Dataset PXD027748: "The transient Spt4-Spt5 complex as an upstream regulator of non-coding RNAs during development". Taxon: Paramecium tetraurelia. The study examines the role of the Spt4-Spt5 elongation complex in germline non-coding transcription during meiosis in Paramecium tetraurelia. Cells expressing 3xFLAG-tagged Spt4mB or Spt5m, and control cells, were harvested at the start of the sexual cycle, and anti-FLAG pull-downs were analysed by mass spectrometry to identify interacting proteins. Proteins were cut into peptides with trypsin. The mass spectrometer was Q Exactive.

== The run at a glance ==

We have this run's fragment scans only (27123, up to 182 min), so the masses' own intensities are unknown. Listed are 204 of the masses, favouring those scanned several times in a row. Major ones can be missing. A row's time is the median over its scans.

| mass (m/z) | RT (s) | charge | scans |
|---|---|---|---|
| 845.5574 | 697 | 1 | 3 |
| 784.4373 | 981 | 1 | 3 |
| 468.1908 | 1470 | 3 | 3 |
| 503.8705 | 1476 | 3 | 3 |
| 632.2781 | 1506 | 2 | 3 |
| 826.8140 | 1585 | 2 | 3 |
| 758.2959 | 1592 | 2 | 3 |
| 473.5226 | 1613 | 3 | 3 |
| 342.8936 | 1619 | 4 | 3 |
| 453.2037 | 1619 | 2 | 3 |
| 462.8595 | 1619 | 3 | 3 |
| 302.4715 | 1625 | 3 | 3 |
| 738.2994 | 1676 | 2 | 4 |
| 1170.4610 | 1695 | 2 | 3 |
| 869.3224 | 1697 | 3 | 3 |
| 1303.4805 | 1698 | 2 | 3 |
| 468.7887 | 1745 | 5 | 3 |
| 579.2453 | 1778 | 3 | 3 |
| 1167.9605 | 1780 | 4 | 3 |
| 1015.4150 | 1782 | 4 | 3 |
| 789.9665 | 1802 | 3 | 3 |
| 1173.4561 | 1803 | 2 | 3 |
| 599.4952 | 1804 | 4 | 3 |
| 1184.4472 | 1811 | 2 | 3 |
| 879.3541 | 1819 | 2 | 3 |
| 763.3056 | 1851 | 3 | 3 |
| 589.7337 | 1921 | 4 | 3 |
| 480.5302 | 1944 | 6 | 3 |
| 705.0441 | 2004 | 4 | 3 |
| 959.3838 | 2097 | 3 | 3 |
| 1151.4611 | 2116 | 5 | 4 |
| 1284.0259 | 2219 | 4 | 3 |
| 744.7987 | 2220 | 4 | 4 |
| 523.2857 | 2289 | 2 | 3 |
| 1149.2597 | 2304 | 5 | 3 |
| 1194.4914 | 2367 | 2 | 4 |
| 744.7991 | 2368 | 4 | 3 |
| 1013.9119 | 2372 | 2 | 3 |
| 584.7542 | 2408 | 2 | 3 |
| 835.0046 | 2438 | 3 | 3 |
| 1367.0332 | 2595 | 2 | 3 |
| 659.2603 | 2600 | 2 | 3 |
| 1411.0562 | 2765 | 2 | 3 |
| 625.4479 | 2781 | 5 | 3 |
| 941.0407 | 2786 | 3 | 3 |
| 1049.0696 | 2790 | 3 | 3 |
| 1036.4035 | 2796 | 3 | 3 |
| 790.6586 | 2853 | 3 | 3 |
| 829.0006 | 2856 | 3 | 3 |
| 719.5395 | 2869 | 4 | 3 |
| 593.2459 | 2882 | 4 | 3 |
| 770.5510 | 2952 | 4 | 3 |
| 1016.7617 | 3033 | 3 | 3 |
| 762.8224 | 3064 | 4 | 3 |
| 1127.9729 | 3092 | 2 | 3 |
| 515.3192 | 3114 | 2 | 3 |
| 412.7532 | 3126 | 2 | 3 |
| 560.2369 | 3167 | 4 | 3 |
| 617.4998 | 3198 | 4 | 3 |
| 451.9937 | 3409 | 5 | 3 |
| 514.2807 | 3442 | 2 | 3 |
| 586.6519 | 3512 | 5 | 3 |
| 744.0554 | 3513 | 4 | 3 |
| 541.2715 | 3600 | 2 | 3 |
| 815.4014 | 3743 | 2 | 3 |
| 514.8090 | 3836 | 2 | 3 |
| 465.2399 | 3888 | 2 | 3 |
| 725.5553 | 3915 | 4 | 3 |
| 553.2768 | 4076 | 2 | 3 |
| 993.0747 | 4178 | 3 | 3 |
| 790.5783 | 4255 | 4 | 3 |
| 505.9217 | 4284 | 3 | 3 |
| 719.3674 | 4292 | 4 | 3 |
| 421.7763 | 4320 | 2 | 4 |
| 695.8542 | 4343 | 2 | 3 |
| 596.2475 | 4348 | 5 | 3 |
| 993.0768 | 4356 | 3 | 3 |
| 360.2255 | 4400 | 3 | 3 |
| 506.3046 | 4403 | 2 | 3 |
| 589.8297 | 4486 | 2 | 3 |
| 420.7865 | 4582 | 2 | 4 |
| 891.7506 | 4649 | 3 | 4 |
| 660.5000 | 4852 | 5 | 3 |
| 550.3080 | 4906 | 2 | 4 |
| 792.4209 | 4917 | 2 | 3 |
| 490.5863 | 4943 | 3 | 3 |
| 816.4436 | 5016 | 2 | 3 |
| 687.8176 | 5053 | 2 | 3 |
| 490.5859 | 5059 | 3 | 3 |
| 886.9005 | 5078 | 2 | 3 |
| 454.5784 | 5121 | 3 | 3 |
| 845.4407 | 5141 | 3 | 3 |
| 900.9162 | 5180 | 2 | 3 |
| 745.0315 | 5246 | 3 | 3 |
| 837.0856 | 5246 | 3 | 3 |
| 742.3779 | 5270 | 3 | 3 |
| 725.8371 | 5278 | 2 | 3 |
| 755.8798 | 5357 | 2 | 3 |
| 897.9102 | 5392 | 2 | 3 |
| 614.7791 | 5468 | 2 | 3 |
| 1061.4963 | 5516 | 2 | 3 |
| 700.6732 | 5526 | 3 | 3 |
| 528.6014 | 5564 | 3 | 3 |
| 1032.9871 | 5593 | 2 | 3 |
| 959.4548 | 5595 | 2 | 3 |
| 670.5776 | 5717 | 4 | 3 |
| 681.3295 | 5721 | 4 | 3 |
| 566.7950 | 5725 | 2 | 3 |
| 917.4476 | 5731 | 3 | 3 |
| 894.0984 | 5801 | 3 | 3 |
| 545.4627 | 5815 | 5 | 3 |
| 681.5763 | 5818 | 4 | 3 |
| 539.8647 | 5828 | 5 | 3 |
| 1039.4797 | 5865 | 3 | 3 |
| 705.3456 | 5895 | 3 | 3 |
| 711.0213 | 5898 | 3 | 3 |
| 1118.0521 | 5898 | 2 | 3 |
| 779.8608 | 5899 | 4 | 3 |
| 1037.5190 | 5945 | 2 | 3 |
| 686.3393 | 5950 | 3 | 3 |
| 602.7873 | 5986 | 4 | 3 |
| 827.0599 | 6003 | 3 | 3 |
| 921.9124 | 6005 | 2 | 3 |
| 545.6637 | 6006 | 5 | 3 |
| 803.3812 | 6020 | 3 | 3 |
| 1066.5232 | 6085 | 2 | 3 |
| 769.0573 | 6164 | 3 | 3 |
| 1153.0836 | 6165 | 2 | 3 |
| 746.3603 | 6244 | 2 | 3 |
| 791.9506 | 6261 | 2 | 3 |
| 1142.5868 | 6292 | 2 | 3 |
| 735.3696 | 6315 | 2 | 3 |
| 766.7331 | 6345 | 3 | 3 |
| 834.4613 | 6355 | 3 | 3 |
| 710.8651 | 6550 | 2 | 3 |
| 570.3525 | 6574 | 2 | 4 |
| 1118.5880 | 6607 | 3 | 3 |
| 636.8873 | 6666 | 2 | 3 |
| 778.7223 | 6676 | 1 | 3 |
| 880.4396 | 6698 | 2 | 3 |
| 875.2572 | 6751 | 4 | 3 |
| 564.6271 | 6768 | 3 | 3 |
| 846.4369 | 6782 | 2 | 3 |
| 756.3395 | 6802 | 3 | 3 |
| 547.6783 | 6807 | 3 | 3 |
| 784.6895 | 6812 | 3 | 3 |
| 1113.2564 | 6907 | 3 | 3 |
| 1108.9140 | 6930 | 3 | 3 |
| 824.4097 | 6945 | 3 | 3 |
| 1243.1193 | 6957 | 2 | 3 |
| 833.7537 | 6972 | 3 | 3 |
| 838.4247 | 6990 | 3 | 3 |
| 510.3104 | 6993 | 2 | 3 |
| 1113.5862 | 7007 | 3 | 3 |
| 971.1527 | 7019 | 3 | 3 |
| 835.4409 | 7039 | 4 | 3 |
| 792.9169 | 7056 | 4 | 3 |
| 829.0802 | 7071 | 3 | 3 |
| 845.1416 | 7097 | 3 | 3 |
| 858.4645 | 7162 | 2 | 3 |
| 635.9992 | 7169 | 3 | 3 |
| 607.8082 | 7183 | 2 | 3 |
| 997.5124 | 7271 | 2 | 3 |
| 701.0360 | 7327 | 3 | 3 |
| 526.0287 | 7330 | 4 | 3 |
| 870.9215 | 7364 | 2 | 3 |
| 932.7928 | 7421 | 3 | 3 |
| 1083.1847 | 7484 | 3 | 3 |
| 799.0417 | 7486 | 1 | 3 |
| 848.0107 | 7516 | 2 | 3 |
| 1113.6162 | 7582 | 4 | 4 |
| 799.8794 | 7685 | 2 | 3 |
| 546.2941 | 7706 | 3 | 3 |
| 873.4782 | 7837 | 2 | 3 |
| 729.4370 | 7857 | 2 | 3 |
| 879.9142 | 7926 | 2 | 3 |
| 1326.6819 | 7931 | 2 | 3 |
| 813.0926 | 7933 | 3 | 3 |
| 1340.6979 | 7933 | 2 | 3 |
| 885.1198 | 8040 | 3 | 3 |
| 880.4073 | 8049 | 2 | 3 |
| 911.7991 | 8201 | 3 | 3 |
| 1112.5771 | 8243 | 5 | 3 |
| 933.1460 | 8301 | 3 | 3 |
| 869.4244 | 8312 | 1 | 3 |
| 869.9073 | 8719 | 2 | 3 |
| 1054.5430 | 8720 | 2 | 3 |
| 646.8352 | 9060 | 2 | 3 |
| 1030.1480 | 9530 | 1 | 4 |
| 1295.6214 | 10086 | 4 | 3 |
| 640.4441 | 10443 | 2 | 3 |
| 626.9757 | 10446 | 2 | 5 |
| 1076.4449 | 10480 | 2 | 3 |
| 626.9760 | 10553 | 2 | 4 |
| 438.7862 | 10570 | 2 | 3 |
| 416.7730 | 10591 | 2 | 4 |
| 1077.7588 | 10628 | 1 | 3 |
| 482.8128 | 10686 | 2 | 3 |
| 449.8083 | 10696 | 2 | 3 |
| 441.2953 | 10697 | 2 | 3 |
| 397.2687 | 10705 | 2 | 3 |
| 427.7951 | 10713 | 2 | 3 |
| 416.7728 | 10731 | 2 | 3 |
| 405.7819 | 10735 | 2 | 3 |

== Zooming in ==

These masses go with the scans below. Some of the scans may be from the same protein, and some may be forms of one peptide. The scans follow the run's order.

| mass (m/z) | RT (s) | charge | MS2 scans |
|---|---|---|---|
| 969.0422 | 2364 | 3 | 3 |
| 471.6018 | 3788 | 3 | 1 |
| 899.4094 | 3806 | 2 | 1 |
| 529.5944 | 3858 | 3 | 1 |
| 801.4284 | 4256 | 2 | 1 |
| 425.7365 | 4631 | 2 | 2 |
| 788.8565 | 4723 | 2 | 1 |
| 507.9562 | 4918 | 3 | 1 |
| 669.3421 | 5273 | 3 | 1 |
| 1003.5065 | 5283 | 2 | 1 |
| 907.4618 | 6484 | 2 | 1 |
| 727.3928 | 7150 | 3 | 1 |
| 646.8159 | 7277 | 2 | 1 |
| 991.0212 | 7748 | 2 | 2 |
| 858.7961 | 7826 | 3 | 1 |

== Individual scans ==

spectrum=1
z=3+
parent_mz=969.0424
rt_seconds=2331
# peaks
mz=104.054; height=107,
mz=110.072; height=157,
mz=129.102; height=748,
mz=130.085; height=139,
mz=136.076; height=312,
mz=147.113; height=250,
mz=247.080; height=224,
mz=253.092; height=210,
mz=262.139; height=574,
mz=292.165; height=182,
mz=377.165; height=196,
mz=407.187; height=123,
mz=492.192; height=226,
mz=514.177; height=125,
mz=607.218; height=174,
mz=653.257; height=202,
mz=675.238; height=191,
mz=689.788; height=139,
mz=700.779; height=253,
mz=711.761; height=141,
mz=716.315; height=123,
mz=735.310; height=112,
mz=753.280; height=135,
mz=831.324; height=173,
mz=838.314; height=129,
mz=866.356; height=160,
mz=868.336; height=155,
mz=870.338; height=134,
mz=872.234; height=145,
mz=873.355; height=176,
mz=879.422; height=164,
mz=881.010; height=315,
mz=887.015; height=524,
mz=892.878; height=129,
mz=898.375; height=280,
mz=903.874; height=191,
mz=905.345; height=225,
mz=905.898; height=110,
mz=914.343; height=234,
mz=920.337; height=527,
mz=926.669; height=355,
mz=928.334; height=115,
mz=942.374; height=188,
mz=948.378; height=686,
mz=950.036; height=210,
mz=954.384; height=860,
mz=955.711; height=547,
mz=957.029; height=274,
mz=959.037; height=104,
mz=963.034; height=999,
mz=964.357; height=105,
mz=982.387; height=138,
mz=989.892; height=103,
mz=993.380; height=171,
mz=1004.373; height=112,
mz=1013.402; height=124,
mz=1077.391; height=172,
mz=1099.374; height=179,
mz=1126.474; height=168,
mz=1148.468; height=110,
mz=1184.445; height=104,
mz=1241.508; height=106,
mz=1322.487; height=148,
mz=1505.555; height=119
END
Assignment: unknown

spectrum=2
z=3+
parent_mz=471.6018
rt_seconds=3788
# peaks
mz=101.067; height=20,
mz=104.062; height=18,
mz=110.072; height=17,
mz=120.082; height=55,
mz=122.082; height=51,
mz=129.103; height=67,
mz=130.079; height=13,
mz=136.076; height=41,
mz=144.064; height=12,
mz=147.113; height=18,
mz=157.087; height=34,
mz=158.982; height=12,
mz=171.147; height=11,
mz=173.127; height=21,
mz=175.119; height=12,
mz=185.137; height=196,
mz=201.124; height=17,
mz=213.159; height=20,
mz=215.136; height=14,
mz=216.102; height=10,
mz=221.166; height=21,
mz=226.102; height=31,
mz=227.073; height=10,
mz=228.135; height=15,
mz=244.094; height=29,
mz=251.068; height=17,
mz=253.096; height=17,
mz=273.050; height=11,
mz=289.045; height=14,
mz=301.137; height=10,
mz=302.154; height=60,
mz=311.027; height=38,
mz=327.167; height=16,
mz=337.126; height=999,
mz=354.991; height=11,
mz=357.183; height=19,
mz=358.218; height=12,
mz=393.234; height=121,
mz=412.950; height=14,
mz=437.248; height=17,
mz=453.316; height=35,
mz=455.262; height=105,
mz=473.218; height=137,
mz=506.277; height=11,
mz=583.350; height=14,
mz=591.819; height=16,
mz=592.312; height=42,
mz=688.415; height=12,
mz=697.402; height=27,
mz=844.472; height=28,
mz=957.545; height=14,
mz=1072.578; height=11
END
Assignment: LVQDLFNKPPNK [0.90]
Ion assignments:
455.262  y4
129.103  y1-H2O
120.082  imm(F)
592.312  y10-NH3++
844.472  y7
697.402  y6
213.159  b2
147.113  y1
591.819  y10-H2O++
228.135  y4++
957.545  y8
583.350  y5
1072.578  y9

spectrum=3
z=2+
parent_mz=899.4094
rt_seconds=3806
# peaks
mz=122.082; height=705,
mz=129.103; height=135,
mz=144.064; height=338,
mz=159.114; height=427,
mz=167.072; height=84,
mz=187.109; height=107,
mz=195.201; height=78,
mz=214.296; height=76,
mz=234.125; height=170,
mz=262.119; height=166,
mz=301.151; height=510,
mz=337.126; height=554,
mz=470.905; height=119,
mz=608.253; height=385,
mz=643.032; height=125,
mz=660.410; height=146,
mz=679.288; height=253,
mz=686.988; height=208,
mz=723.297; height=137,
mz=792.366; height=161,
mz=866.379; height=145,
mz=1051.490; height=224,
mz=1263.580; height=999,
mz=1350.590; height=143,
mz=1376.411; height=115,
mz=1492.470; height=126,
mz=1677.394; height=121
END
Assignment: SVNFSPDGTTLASGSDDK [0.90]
Ion assignments:
1263.580  y13
301.151  b3
159.114  a2
608.253  y6
679.288  y7
1051.490  y11
234.125  internal NF-CO
262.119  internal NF
792.366  y8
1350.590  y14
129.103  y1-H2O
187.109  b2

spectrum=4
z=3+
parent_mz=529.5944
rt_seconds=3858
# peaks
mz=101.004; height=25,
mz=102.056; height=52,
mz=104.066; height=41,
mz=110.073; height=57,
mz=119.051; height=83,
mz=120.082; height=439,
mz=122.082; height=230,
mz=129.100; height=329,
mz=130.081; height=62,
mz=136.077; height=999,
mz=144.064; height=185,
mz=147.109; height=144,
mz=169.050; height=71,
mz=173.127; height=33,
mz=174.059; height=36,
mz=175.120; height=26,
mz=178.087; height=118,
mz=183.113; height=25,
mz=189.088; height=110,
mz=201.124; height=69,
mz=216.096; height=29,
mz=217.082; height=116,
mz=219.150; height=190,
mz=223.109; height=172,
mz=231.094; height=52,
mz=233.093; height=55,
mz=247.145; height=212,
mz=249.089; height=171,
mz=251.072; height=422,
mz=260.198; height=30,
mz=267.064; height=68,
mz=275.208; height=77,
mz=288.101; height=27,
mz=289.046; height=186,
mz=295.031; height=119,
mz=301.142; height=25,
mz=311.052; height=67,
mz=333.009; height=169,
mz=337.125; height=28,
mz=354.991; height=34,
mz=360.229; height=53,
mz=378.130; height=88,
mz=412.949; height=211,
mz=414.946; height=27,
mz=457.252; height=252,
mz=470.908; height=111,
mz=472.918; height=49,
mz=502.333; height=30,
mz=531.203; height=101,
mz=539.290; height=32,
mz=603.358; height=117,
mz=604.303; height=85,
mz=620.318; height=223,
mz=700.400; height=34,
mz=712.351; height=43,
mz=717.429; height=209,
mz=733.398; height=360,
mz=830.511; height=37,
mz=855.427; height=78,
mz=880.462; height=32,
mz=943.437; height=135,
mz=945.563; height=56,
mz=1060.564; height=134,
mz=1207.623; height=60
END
Assignment: YSEFDDLNTNLKK [0.99]
Ion assignments:
136.077  imm(Y)
120.082  imm(F)
717.429  y6
223.109  a2
1060.564  y9
378.130  internal FDD
275.208  y2
1207.623  y10
233.093  b2-H2O
102.056  imm(E)
712.351  y12++
830.511  y7
700.400  y6-NH3
502.333  y4

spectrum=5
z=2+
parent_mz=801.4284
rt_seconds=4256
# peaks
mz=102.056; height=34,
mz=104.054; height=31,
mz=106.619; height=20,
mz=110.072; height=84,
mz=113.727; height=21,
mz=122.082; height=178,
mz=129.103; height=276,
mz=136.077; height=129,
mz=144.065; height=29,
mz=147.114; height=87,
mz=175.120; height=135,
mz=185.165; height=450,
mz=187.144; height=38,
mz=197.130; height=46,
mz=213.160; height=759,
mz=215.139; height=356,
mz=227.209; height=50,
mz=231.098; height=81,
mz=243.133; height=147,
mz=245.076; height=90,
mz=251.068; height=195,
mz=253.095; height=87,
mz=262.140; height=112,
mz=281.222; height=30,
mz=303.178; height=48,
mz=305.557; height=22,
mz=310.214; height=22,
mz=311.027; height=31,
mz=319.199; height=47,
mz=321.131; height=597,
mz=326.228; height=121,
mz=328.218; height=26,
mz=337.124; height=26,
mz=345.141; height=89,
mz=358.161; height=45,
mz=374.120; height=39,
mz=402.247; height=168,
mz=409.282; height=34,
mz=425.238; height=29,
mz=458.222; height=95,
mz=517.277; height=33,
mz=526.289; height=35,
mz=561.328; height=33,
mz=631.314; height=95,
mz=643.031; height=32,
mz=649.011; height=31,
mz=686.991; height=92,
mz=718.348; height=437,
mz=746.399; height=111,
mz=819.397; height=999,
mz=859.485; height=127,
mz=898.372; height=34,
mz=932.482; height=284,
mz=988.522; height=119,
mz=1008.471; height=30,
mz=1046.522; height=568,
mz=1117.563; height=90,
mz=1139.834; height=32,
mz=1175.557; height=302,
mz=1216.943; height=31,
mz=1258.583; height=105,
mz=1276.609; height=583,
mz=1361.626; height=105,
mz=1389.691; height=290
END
Assignment: VLLTENLTSNDVQR [0.99]
Ion assignments:
819.397  y7
213.160  b2
1276.609  y11
1046.522  y9
185.165  a2
718.348  y6
215.139  internal LT
1175.557  y10
1389.691  y12
932.482  y8
402.247  y3
175.120  y1
458.222  internal LTEN
631.314  y5
345.141  internal TEN
231.098  internal TE
303.178  y2
197.130  internal LT-H2O
187.144  internal LT-CO
102.056  imm(E)
409.282  b4-H2O
517.277  y4

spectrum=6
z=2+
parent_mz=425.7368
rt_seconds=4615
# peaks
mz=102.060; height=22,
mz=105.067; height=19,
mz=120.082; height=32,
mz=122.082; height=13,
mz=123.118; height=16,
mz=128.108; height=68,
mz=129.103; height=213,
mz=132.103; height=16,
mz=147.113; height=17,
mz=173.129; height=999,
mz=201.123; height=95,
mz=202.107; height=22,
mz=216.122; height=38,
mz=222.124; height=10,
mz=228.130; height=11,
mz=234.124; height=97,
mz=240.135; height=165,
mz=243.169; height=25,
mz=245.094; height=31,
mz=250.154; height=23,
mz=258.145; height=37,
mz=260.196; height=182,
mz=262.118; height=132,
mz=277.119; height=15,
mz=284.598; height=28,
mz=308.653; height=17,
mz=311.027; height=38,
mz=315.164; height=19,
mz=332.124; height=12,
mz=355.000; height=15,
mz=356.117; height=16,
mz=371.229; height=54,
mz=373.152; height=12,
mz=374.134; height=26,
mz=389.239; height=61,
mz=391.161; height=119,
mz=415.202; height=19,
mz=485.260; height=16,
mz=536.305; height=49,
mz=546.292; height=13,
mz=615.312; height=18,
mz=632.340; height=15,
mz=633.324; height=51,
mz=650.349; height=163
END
Assignment: SLNFEIK [0.99]
Ion assignments:
173.129  a2
129.103  y1-H2O
260.196  y2
650.349  y5
262.118  internal NF
391.161  internal NFE
234.124  internal NF-CO
201.123  b2
389.239  y3
371.229  y3-H2O
633.324  y5-NH3
536.305  y4
120.082  imm(F)
243.169  y2-NH3
315.164  b3
147.113  y1
632.340  y5-H2O
277.119  internal FE
373.152  internal NFE-H2O

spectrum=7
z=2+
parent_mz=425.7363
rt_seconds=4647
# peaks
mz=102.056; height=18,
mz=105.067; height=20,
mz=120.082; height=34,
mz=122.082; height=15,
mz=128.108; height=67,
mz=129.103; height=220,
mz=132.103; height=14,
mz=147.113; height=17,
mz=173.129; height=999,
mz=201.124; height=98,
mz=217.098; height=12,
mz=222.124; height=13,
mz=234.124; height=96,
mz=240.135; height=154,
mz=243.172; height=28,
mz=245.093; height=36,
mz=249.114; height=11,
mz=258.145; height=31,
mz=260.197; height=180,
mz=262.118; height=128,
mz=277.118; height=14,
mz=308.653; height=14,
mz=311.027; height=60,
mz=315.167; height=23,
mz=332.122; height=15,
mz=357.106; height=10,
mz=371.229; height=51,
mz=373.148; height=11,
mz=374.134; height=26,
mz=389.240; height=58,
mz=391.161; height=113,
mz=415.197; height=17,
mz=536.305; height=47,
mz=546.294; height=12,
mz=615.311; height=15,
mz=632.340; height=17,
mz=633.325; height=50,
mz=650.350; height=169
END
Same precursor as scan 6. Shared peaks include scan 6's b2, b3, y1, y2, y3, y4 and y5.
Assignment: SLNFEIK [0.99]
Ion assignments:
173.129  a2
129.103  y1-H2O
260.197  y2
650.350  y5
262.118  internal NF
391.161  internal NFE
201.124  b2
234.124  internal NF-CO
389.240  y3
371.229  y3-H2O
633.325  y5-NH3
536.305  y4
120.082  imm(F)
243.172  y2-NH3
315.167  b3
102.056  imm(E)
147.113  y1
632.340  y5-H2O
277.118  internal FE
373.148  internal NFE-H2O

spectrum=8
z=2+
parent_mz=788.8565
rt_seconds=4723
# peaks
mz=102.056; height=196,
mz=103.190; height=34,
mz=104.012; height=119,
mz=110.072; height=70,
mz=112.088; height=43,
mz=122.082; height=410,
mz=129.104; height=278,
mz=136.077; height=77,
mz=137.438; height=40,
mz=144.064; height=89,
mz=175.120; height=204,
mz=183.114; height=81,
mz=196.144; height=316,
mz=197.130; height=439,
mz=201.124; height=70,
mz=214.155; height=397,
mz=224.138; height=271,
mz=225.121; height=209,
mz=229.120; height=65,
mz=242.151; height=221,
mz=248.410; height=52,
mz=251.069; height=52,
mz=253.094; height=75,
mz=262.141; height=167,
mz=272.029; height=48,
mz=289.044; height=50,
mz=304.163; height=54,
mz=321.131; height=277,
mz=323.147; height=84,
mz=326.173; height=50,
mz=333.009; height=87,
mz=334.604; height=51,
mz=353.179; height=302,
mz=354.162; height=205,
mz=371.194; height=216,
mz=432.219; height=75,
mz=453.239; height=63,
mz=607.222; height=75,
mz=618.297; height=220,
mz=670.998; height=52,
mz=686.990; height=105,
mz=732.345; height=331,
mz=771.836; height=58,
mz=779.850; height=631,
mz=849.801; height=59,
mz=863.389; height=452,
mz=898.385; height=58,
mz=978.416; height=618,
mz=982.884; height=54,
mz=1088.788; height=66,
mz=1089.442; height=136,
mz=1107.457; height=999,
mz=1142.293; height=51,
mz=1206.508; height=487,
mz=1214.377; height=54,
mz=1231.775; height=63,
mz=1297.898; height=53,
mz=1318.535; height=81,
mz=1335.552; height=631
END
Assignment: QLEVEDMNWQER [0.99]
Ion assignments:
1107.457  y8
779.850  precursor-H2O++
1335.552  y10
978.416  y7
863.389  y6
214.155  a2
732.345  y5
353.179  b3-H2O
224.138  b2-H2O
242.151  b2
618.297  y4
371.194  b3
225.121  b2-NH3
354.162  b3-NH3
175.120  y1
102.056  imm(E)
1089.442  y8-H2O
1318.535  y10-NH3
432.219  y3
201.124  internal EV-CO
229.120  internal EV
453.239  b4-NH3
304.163  y2
112.088  imm(R-NH3)

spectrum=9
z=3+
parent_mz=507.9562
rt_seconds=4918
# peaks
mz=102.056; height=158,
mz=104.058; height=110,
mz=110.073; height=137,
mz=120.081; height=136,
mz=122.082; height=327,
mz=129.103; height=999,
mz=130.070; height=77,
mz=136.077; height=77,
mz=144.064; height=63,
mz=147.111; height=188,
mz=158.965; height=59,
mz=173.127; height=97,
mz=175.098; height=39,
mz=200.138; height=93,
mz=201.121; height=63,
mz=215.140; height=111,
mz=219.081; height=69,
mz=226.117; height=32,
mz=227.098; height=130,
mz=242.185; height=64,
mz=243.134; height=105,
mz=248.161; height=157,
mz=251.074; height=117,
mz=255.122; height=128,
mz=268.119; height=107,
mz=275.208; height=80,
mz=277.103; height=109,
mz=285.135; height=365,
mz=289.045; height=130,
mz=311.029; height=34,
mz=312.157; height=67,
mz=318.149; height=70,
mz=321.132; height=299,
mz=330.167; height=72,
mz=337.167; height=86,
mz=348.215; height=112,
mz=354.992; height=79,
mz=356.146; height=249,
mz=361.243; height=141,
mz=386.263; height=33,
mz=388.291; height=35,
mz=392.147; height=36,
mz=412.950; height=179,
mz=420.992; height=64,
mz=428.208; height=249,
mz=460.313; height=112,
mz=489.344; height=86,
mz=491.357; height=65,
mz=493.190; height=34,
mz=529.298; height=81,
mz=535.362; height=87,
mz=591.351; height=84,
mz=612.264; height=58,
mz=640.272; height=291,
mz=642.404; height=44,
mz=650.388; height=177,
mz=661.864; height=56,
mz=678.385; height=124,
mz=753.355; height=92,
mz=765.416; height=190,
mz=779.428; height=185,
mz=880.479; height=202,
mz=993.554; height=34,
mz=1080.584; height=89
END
Assignment: AKLESLTEDFLKK [0.99]
Ion assignments:
129.103  y1-H2O
880.479  y7
147.111  y1
779.428  y6
650.388  y5
102.056  imm(E)
120.081  imm(F)
200.138  b2
1080.584  y9
535.362  y4
529.298  b5
275.208  y2
661.864  y11++
388.291  y3
993.554  y8
Another precursor seems to contribute: FHPEEISSMVLTK (3+, m/z 506.59): y2 248.161, b2 285.135, y3 361.243, y4 460.313, y5 591.351, b5 640.272, y6 678.385, b6 753.355, y7 765.416

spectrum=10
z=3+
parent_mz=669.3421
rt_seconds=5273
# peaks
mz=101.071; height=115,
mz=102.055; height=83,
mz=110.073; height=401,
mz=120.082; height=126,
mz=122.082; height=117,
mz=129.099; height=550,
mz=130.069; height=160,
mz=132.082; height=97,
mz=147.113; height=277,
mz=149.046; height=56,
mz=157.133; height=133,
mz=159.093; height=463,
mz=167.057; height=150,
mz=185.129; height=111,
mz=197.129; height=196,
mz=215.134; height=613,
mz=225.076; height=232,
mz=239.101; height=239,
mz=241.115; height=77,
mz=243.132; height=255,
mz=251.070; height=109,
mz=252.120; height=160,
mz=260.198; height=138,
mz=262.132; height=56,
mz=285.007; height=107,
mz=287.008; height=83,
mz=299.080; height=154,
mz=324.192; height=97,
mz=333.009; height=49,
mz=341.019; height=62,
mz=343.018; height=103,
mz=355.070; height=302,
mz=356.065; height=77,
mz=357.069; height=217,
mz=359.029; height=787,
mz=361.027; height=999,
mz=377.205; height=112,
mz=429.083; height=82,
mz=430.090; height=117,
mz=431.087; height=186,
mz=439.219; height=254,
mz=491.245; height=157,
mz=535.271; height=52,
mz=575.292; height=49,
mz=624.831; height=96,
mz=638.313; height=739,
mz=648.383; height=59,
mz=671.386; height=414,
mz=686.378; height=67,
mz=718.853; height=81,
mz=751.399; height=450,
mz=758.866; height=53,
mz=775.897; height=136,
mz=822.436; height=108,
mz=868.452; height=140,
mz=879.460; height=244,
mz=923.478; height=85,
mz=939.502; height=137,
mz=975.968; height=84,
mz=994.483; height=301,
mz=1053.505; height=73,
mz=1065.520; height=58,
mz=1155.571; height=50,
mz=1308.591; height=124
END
Assignment: ELVDLKNEADGAIFNTEK [0.99]
Ion assignments:
638.313  y5
751.399  y6
994.483  y9
147.113  y1
243.132  b2
439.219  b4-H2O
879.460  y8
130.069  y2-NH3++
491.245  y4
120.082  imm(F)
1308.591  y12
377.205  y3
822.436  y7
324.192  b3-H2O
923.478  b8-H2O
102.055  a1
718.853  y13++
1065.520  y10

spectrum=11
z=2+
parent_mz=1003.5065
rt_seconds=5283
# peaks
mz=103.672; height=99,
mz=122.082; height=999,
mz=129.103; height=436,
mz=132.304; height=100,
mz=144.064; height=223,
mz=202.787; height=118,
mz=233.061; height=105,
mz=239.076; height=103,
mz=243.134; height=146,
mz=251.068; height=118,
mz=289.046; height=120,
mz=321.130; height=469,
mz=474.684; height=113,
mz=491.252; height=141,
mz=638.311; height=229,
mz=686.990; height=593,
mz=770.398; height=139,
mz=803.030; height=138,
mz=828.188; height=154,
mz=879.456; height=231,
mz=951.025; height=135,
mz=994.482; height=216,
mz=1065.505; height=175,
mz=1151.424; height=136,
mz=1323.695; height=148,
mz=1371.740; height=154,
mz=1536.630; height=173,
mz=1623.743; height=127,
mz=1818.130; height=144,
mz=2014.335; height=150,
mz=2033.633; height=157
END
Same neutral mass as scan 10, in a different charge state and at about the same time. The peaks in common include scan 10's b2, y4, y5, y8, y9 and y10.
Assignment: ELVDLKNEADGAIFNTEK [0.90]
Ion assignments:
129.103  y1-H2O
879.456  y8
638.311  y5
994.482  y9
1065.505  y10
243.134  b2
491.252  y4

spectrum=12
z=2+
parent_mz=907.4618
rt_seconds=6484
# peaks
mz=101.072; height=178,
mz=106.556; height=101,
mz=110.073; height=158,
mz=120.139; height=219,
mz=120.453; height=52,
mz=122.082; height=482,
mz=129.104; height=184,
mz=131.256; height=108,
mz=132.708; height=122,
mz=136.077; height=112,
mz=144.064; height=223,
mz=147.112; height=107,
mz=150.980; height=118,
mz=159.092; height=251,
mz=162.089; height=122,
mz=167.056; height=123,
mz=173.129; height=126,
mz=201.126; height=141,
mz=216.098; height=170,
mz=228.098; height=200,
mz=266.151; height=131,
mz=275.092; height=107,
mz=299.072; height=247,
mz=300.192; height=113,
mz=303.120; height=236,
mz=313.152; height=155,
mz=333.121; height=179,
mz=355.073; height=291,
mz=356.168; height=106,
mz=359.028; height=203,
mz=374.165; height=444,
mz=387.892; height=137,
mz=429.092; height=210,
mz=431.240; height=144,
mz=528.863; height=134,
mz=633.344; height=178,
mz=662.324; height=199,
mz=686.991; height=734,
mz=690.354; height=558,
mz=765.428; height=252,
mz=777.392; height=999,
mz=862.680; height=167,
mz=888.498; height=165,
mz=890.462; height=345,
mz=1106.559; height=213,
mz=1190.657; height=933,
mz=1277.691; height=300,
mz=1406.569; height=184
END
Assignment: SGQTYSPSQIGAFVLMK [0.80]; alternatively something else [0.20]
Ion assignments:
1190.657  y11
374.165  b4
1277.691  y12
765.428  y7
129.104  y1-H2O
101.072  imm(Q)
136.077  imm(Y)
147.112  y1

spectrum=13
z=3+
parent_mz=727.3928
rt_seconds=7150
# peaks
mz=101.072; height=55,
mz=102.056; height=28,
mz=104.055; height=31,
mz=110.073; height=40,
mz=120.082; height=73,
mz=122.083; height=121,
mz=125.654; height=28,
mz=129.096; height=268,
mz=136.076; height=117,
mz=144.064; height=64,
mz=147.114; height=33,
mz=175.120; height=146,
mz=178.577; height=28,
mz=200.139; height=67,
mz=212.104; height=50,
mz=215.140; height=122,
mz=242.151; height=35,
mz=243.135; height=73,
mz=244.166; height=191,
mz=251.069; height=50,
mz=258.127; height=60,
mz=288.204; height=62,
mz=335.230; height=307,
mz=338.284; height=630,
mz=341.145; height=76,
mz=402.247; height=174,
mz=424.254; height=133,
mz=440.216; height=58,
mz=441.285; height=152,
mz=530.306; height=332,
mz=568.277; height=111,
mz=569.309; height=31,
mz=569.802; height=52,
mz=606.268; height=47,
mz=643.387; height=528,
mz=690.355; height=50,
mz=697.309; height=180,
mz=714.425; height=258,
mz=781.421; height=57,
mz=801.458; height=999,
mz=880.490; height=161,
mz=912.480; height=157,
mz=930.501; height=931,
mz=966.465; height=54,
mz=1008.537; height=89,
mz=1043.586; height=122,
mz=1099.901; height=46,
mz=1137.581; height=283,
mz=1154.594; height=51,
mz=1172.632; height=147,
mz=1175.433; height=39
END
Assignment: AKLQPNEVQEIESAIQNLR [0.99]
Ion assignments:
801.458  y7
930.501  y8
643.387  y5
530.306  y4
1137.581  b10
714.425  y6
402.247  y3
880.490  b8
912.480  y8-H2O
441.285  b4
1172.632  y10
175.120  y1
424.254  b4-NH3
215.140  internal EI-CO
1043.586  y9
568.277  internal PNEVQ
1008.537  b9
341.145  internal PNE
243.135  internal EI
200.139  b2
288.204  y2
440.216  internal PNEV
781.421  b7
101.072  imm(Q)
212.104  internal PN
690.355  b12++
242.151  internal LQ
102.056  imm(E)

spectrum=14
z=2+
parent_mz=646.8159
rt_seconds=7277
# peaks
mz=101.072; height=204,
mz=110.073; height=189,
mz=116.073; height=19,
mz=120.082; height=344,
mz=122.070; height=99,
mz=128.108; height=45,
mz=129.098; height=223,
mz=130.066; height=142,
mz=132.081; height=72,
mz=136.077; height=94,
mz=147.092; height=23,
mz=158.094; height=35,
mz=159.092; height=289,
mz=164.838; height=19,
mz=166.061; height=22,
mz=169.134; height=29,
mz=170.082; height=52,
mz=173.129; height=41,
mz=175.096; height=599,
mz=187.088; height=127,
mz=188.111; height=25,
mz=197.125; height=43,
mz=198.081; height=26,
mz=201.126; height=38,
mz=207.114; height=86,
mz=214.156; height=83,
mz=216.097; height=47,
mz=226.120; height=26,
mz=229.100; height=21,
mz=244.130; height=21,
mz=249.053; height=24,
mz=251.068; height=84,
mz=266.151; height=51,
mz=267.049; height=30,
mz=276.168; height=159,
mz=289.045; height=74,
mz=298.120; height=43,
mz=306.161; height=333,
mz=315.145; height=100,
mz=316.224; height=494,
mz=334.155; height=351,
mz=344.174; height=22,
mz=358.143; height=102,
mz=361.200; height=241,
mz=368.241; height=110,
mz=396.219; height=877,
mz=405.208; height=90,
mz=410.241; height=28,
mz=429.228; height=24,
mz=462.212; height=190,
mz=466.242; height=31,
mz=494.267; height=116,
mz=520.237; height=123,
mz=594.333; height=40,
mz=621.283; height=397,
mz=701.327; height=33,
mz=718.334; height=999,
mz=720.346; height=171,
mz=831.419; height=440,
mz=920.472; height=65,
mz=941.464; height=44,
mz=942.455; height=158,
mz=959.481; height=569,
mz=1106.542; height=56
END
Assignment: FWQLPMEWR [0.99]
Ion assignments:
718.334  y5
959.481  y7
831.419  y6
621.283  y4
334.155  b2
120.082  imm(F)
306.161  a2
159.092  imm(W)
361.200  y2
101.072  imm(Q)
462.212  b3
942.455  y7-NH3
358.143  internal PME
315.145  internal WQ
941.464  y7-H2O
158.094  y1-NH3
344.174  y2-NH3
229.100  internal PM
Another precursor seems to contribute: NTLHKPVVNIDKLWSLVTDETR (4+, m/z 645.35): b2 216.097, y2 276.168, y3 405.208, b4 466.242, y4 520.237, b5 594.333, y8 920.472, y9 1106.542

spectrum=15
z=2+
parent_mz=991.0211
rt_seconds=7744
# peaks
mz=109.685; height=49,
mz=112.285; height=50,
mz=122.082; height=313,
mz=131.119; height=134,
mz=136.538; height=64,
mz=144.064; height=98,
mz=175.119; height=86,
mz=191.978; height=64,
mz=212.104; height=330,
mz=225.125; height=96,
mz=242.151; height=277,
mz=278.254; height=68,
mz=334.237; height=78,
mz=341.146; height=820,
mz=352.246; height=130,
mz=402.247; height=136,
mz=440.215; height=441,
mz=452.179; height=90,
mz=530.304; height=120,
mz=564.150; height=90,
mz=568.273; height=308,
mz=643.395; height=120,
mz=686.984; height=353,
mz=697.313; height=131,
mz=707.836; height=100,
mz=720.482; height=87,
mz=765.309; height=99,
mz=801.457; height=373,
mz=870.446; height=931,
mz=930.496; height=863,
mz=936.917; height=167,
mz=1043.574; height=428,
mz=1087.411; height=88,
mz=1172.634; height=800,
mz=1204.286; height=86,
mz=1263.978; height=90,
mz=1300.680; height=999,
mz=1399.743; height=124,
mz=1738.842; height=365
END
Against scan 13, this peptide measures about 199.13 Da lighter. Shared peaks include that scan's y1, y3, y4, y5, y7, y8, y9 and y10. Shifted by that mass: scan 13's b4 to 242.151 (b2 here).
Assignment: LQPNEVQEIESAIQNLR [0.99]
Ion assignments:
1300.680  y11
870.446  y15++
930.496  y8
341.146  internal PNE
1172.634  y10
440.215  internal PNEV
1043.574  y9
801.457  y7
212.104  internal PN
568.273  internal PNEVQ
242.151  b2
402.247  y3
697.313  internal PNEVQE
1399.743  y12
643.395  y5
530.304  y4
225.125  b2-NH3
175.119  y1

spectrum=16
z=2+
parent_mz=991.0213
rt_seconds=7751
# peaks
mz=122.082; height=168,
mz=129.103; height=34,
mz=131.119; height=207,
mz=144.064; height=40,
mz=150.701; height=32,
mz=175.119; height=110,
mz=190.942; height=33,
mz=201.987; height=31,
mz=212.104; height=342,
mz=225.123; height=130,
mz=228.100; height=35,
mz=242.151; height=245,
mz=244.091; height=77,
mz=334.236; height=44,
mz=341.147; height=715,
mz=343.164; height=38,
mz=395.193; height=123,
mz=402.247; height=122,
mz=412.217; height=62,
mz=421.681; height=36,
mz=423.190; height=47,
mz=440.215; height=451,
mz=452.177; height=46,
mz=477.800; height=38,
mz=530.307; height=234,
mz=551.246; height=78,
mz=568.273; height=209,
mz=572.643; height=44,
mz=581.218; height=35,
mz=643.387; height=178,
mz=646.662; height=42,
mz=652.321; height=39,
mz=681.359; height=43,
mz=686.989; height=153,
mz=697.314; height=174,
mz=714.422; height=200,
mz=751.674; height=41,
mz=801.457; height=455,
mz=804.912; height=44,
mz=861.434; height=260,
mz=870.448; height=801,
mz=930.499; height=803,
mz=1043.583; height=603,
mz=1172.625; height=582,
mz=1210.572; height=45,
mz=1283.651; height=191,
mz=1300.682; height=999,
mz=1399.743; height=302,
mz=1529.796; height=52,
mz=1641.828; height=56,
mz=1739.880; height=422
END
The same precursor as scan 15 and at about the same time. Recurring here: scan 15's y5, y7, y8, y9, y10, y11, y12 and y15++.
Assignment: LQPNEVQEIESAIQNLR [0.99]
Ion assignments:
1300.682  y11
930.499  y8
870.448  y15++
341.147  internal PNE
1043.583  y9
1172.625  y10
801.457  y7
440.215  internal PNEV
1739.880  y15
212.104  internal PN
1399.743  y12
861.434  y15-H2O++
242.151  b2
530.307  y4
568.273  internal PNEVQ
714.422  y6
1283.651  y11-NH3
643.387  y5
697.314  internal PNEVQE
225.123  b2-NH3
402.247  y3
175.119  y1
244.091  internal NE
681.359  b6
343.164  internal NEV

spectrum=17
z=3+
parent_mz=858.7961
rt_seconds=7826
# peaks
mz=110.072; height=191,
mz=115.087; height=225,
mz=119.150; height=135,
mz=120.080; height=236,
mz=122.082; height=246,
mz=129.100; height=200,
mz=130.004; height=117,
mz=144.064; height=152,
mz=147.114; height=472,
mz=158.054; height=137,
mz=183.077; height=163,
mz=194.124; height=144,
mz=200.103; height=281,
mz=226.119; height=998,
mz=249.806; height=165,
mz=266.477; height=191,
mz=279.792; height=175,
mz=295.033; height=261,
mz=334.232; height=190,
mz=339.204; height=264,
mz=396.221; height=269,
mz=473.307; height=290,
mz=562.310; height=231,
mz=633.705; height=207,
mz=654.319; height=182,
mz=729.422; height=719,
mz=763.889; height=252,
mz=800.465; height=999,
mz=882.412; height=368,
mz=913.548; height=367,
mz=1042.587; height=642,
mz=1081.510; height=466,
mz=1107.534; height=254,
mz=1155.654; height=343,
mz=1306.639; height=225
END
Assignment: AQPLANEEVEPQILELAQQAAALK [0.90]
Ion assignments:
800.465  y8
226.119  internal QP
729.422  y7
1042.587  y10
147.114  y1
1081.510  b10
913.548  y9
1155.654  y11
473.307  y5
200.103  b2
396.221  internal PLAN
339.204  internal QPL
1306.639  b12
183.077  b2-NH3

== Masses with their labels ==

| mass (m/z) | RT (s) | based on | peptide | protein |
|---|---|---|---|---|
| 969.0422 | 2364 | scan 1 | unlabelled | - |
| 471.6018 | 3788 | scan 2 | LVQDLFNKPPNK | Uncharacterized protein (A0EFB5) |
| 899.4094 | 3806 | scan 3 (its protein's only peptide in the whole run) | SVNFSPDGTTLASGSDDK | Uncharacterized protein (A0CVR2) (rests on one peptide) |
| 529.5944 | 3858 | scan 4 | YSEFDDLNTNLKK | PX domain-containing protein (A0BDE4) |
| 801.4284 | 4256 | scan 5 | VLLTENLTSNDVQR | a variant or close relative of Uncharacterized protein (A0EFB5) |
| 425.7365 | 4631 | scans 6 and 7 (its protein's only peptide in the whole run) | SLNFEIK | Beta'-coat protein (A0DZB4) (rests on one peptide) |
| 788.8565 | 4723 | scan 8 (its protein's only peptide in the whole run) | QLEVEDMNWQER | Vacuolar ATP synthase subunit D (A0EA65) (rests on one peptide) |
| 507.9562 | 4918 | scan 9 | AKLESLTEDFLKK | Uncharacterized protein (A0EFB5) |
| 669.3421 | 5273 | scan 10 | ELVDLKNEADGAIFNTEK | Uncharacterized protein (A0EFB5) |
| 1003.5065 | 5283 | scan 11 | ELVDLKNEADGAIFNTEK | Uncharacterized protein (A0EFB5) |
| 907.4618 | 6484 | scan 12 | SGQTYSPSQIGAFVLMK (uncertain) | a variant or close relative of Uncharacterized protein (A0EFB5), if the peptide is right |
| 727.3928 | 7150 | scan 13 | AKLQPNEVQEIESAIQNLR | Uncharacterized protein (A0EFB5) |
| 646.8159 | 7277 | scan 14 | FWQLPMEWR | PX domain-containing protein (A0BDE4) |
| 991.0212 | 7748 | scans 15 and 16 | LQPNEVQEIESAIQNLR | Uncharacterized protein (A0EFB5) |
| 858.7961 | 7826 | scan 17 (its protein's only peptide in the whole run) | AQPLANEEVEPQILELAQQAAALK | Ribosomal protein eL8/eL30/eS12/Gadd45 domain-containing protein (A0C033) (rests on one peptide) |

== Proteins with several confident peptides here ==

- Scans 2, 5, 9, 10, 11, 13, 15 and 16: 6 peptides of Uncharacterized protein (GSPATT00026329001, A0EFB5) or of its close relatives. Scan 12 may belong here too.
- Scans 4 and 14: 2 peptides of PX domain-containing protein (GSPATT00027589001, A0BDE4). These scans cover residues 45-57 and 462-470 of its 516 residues.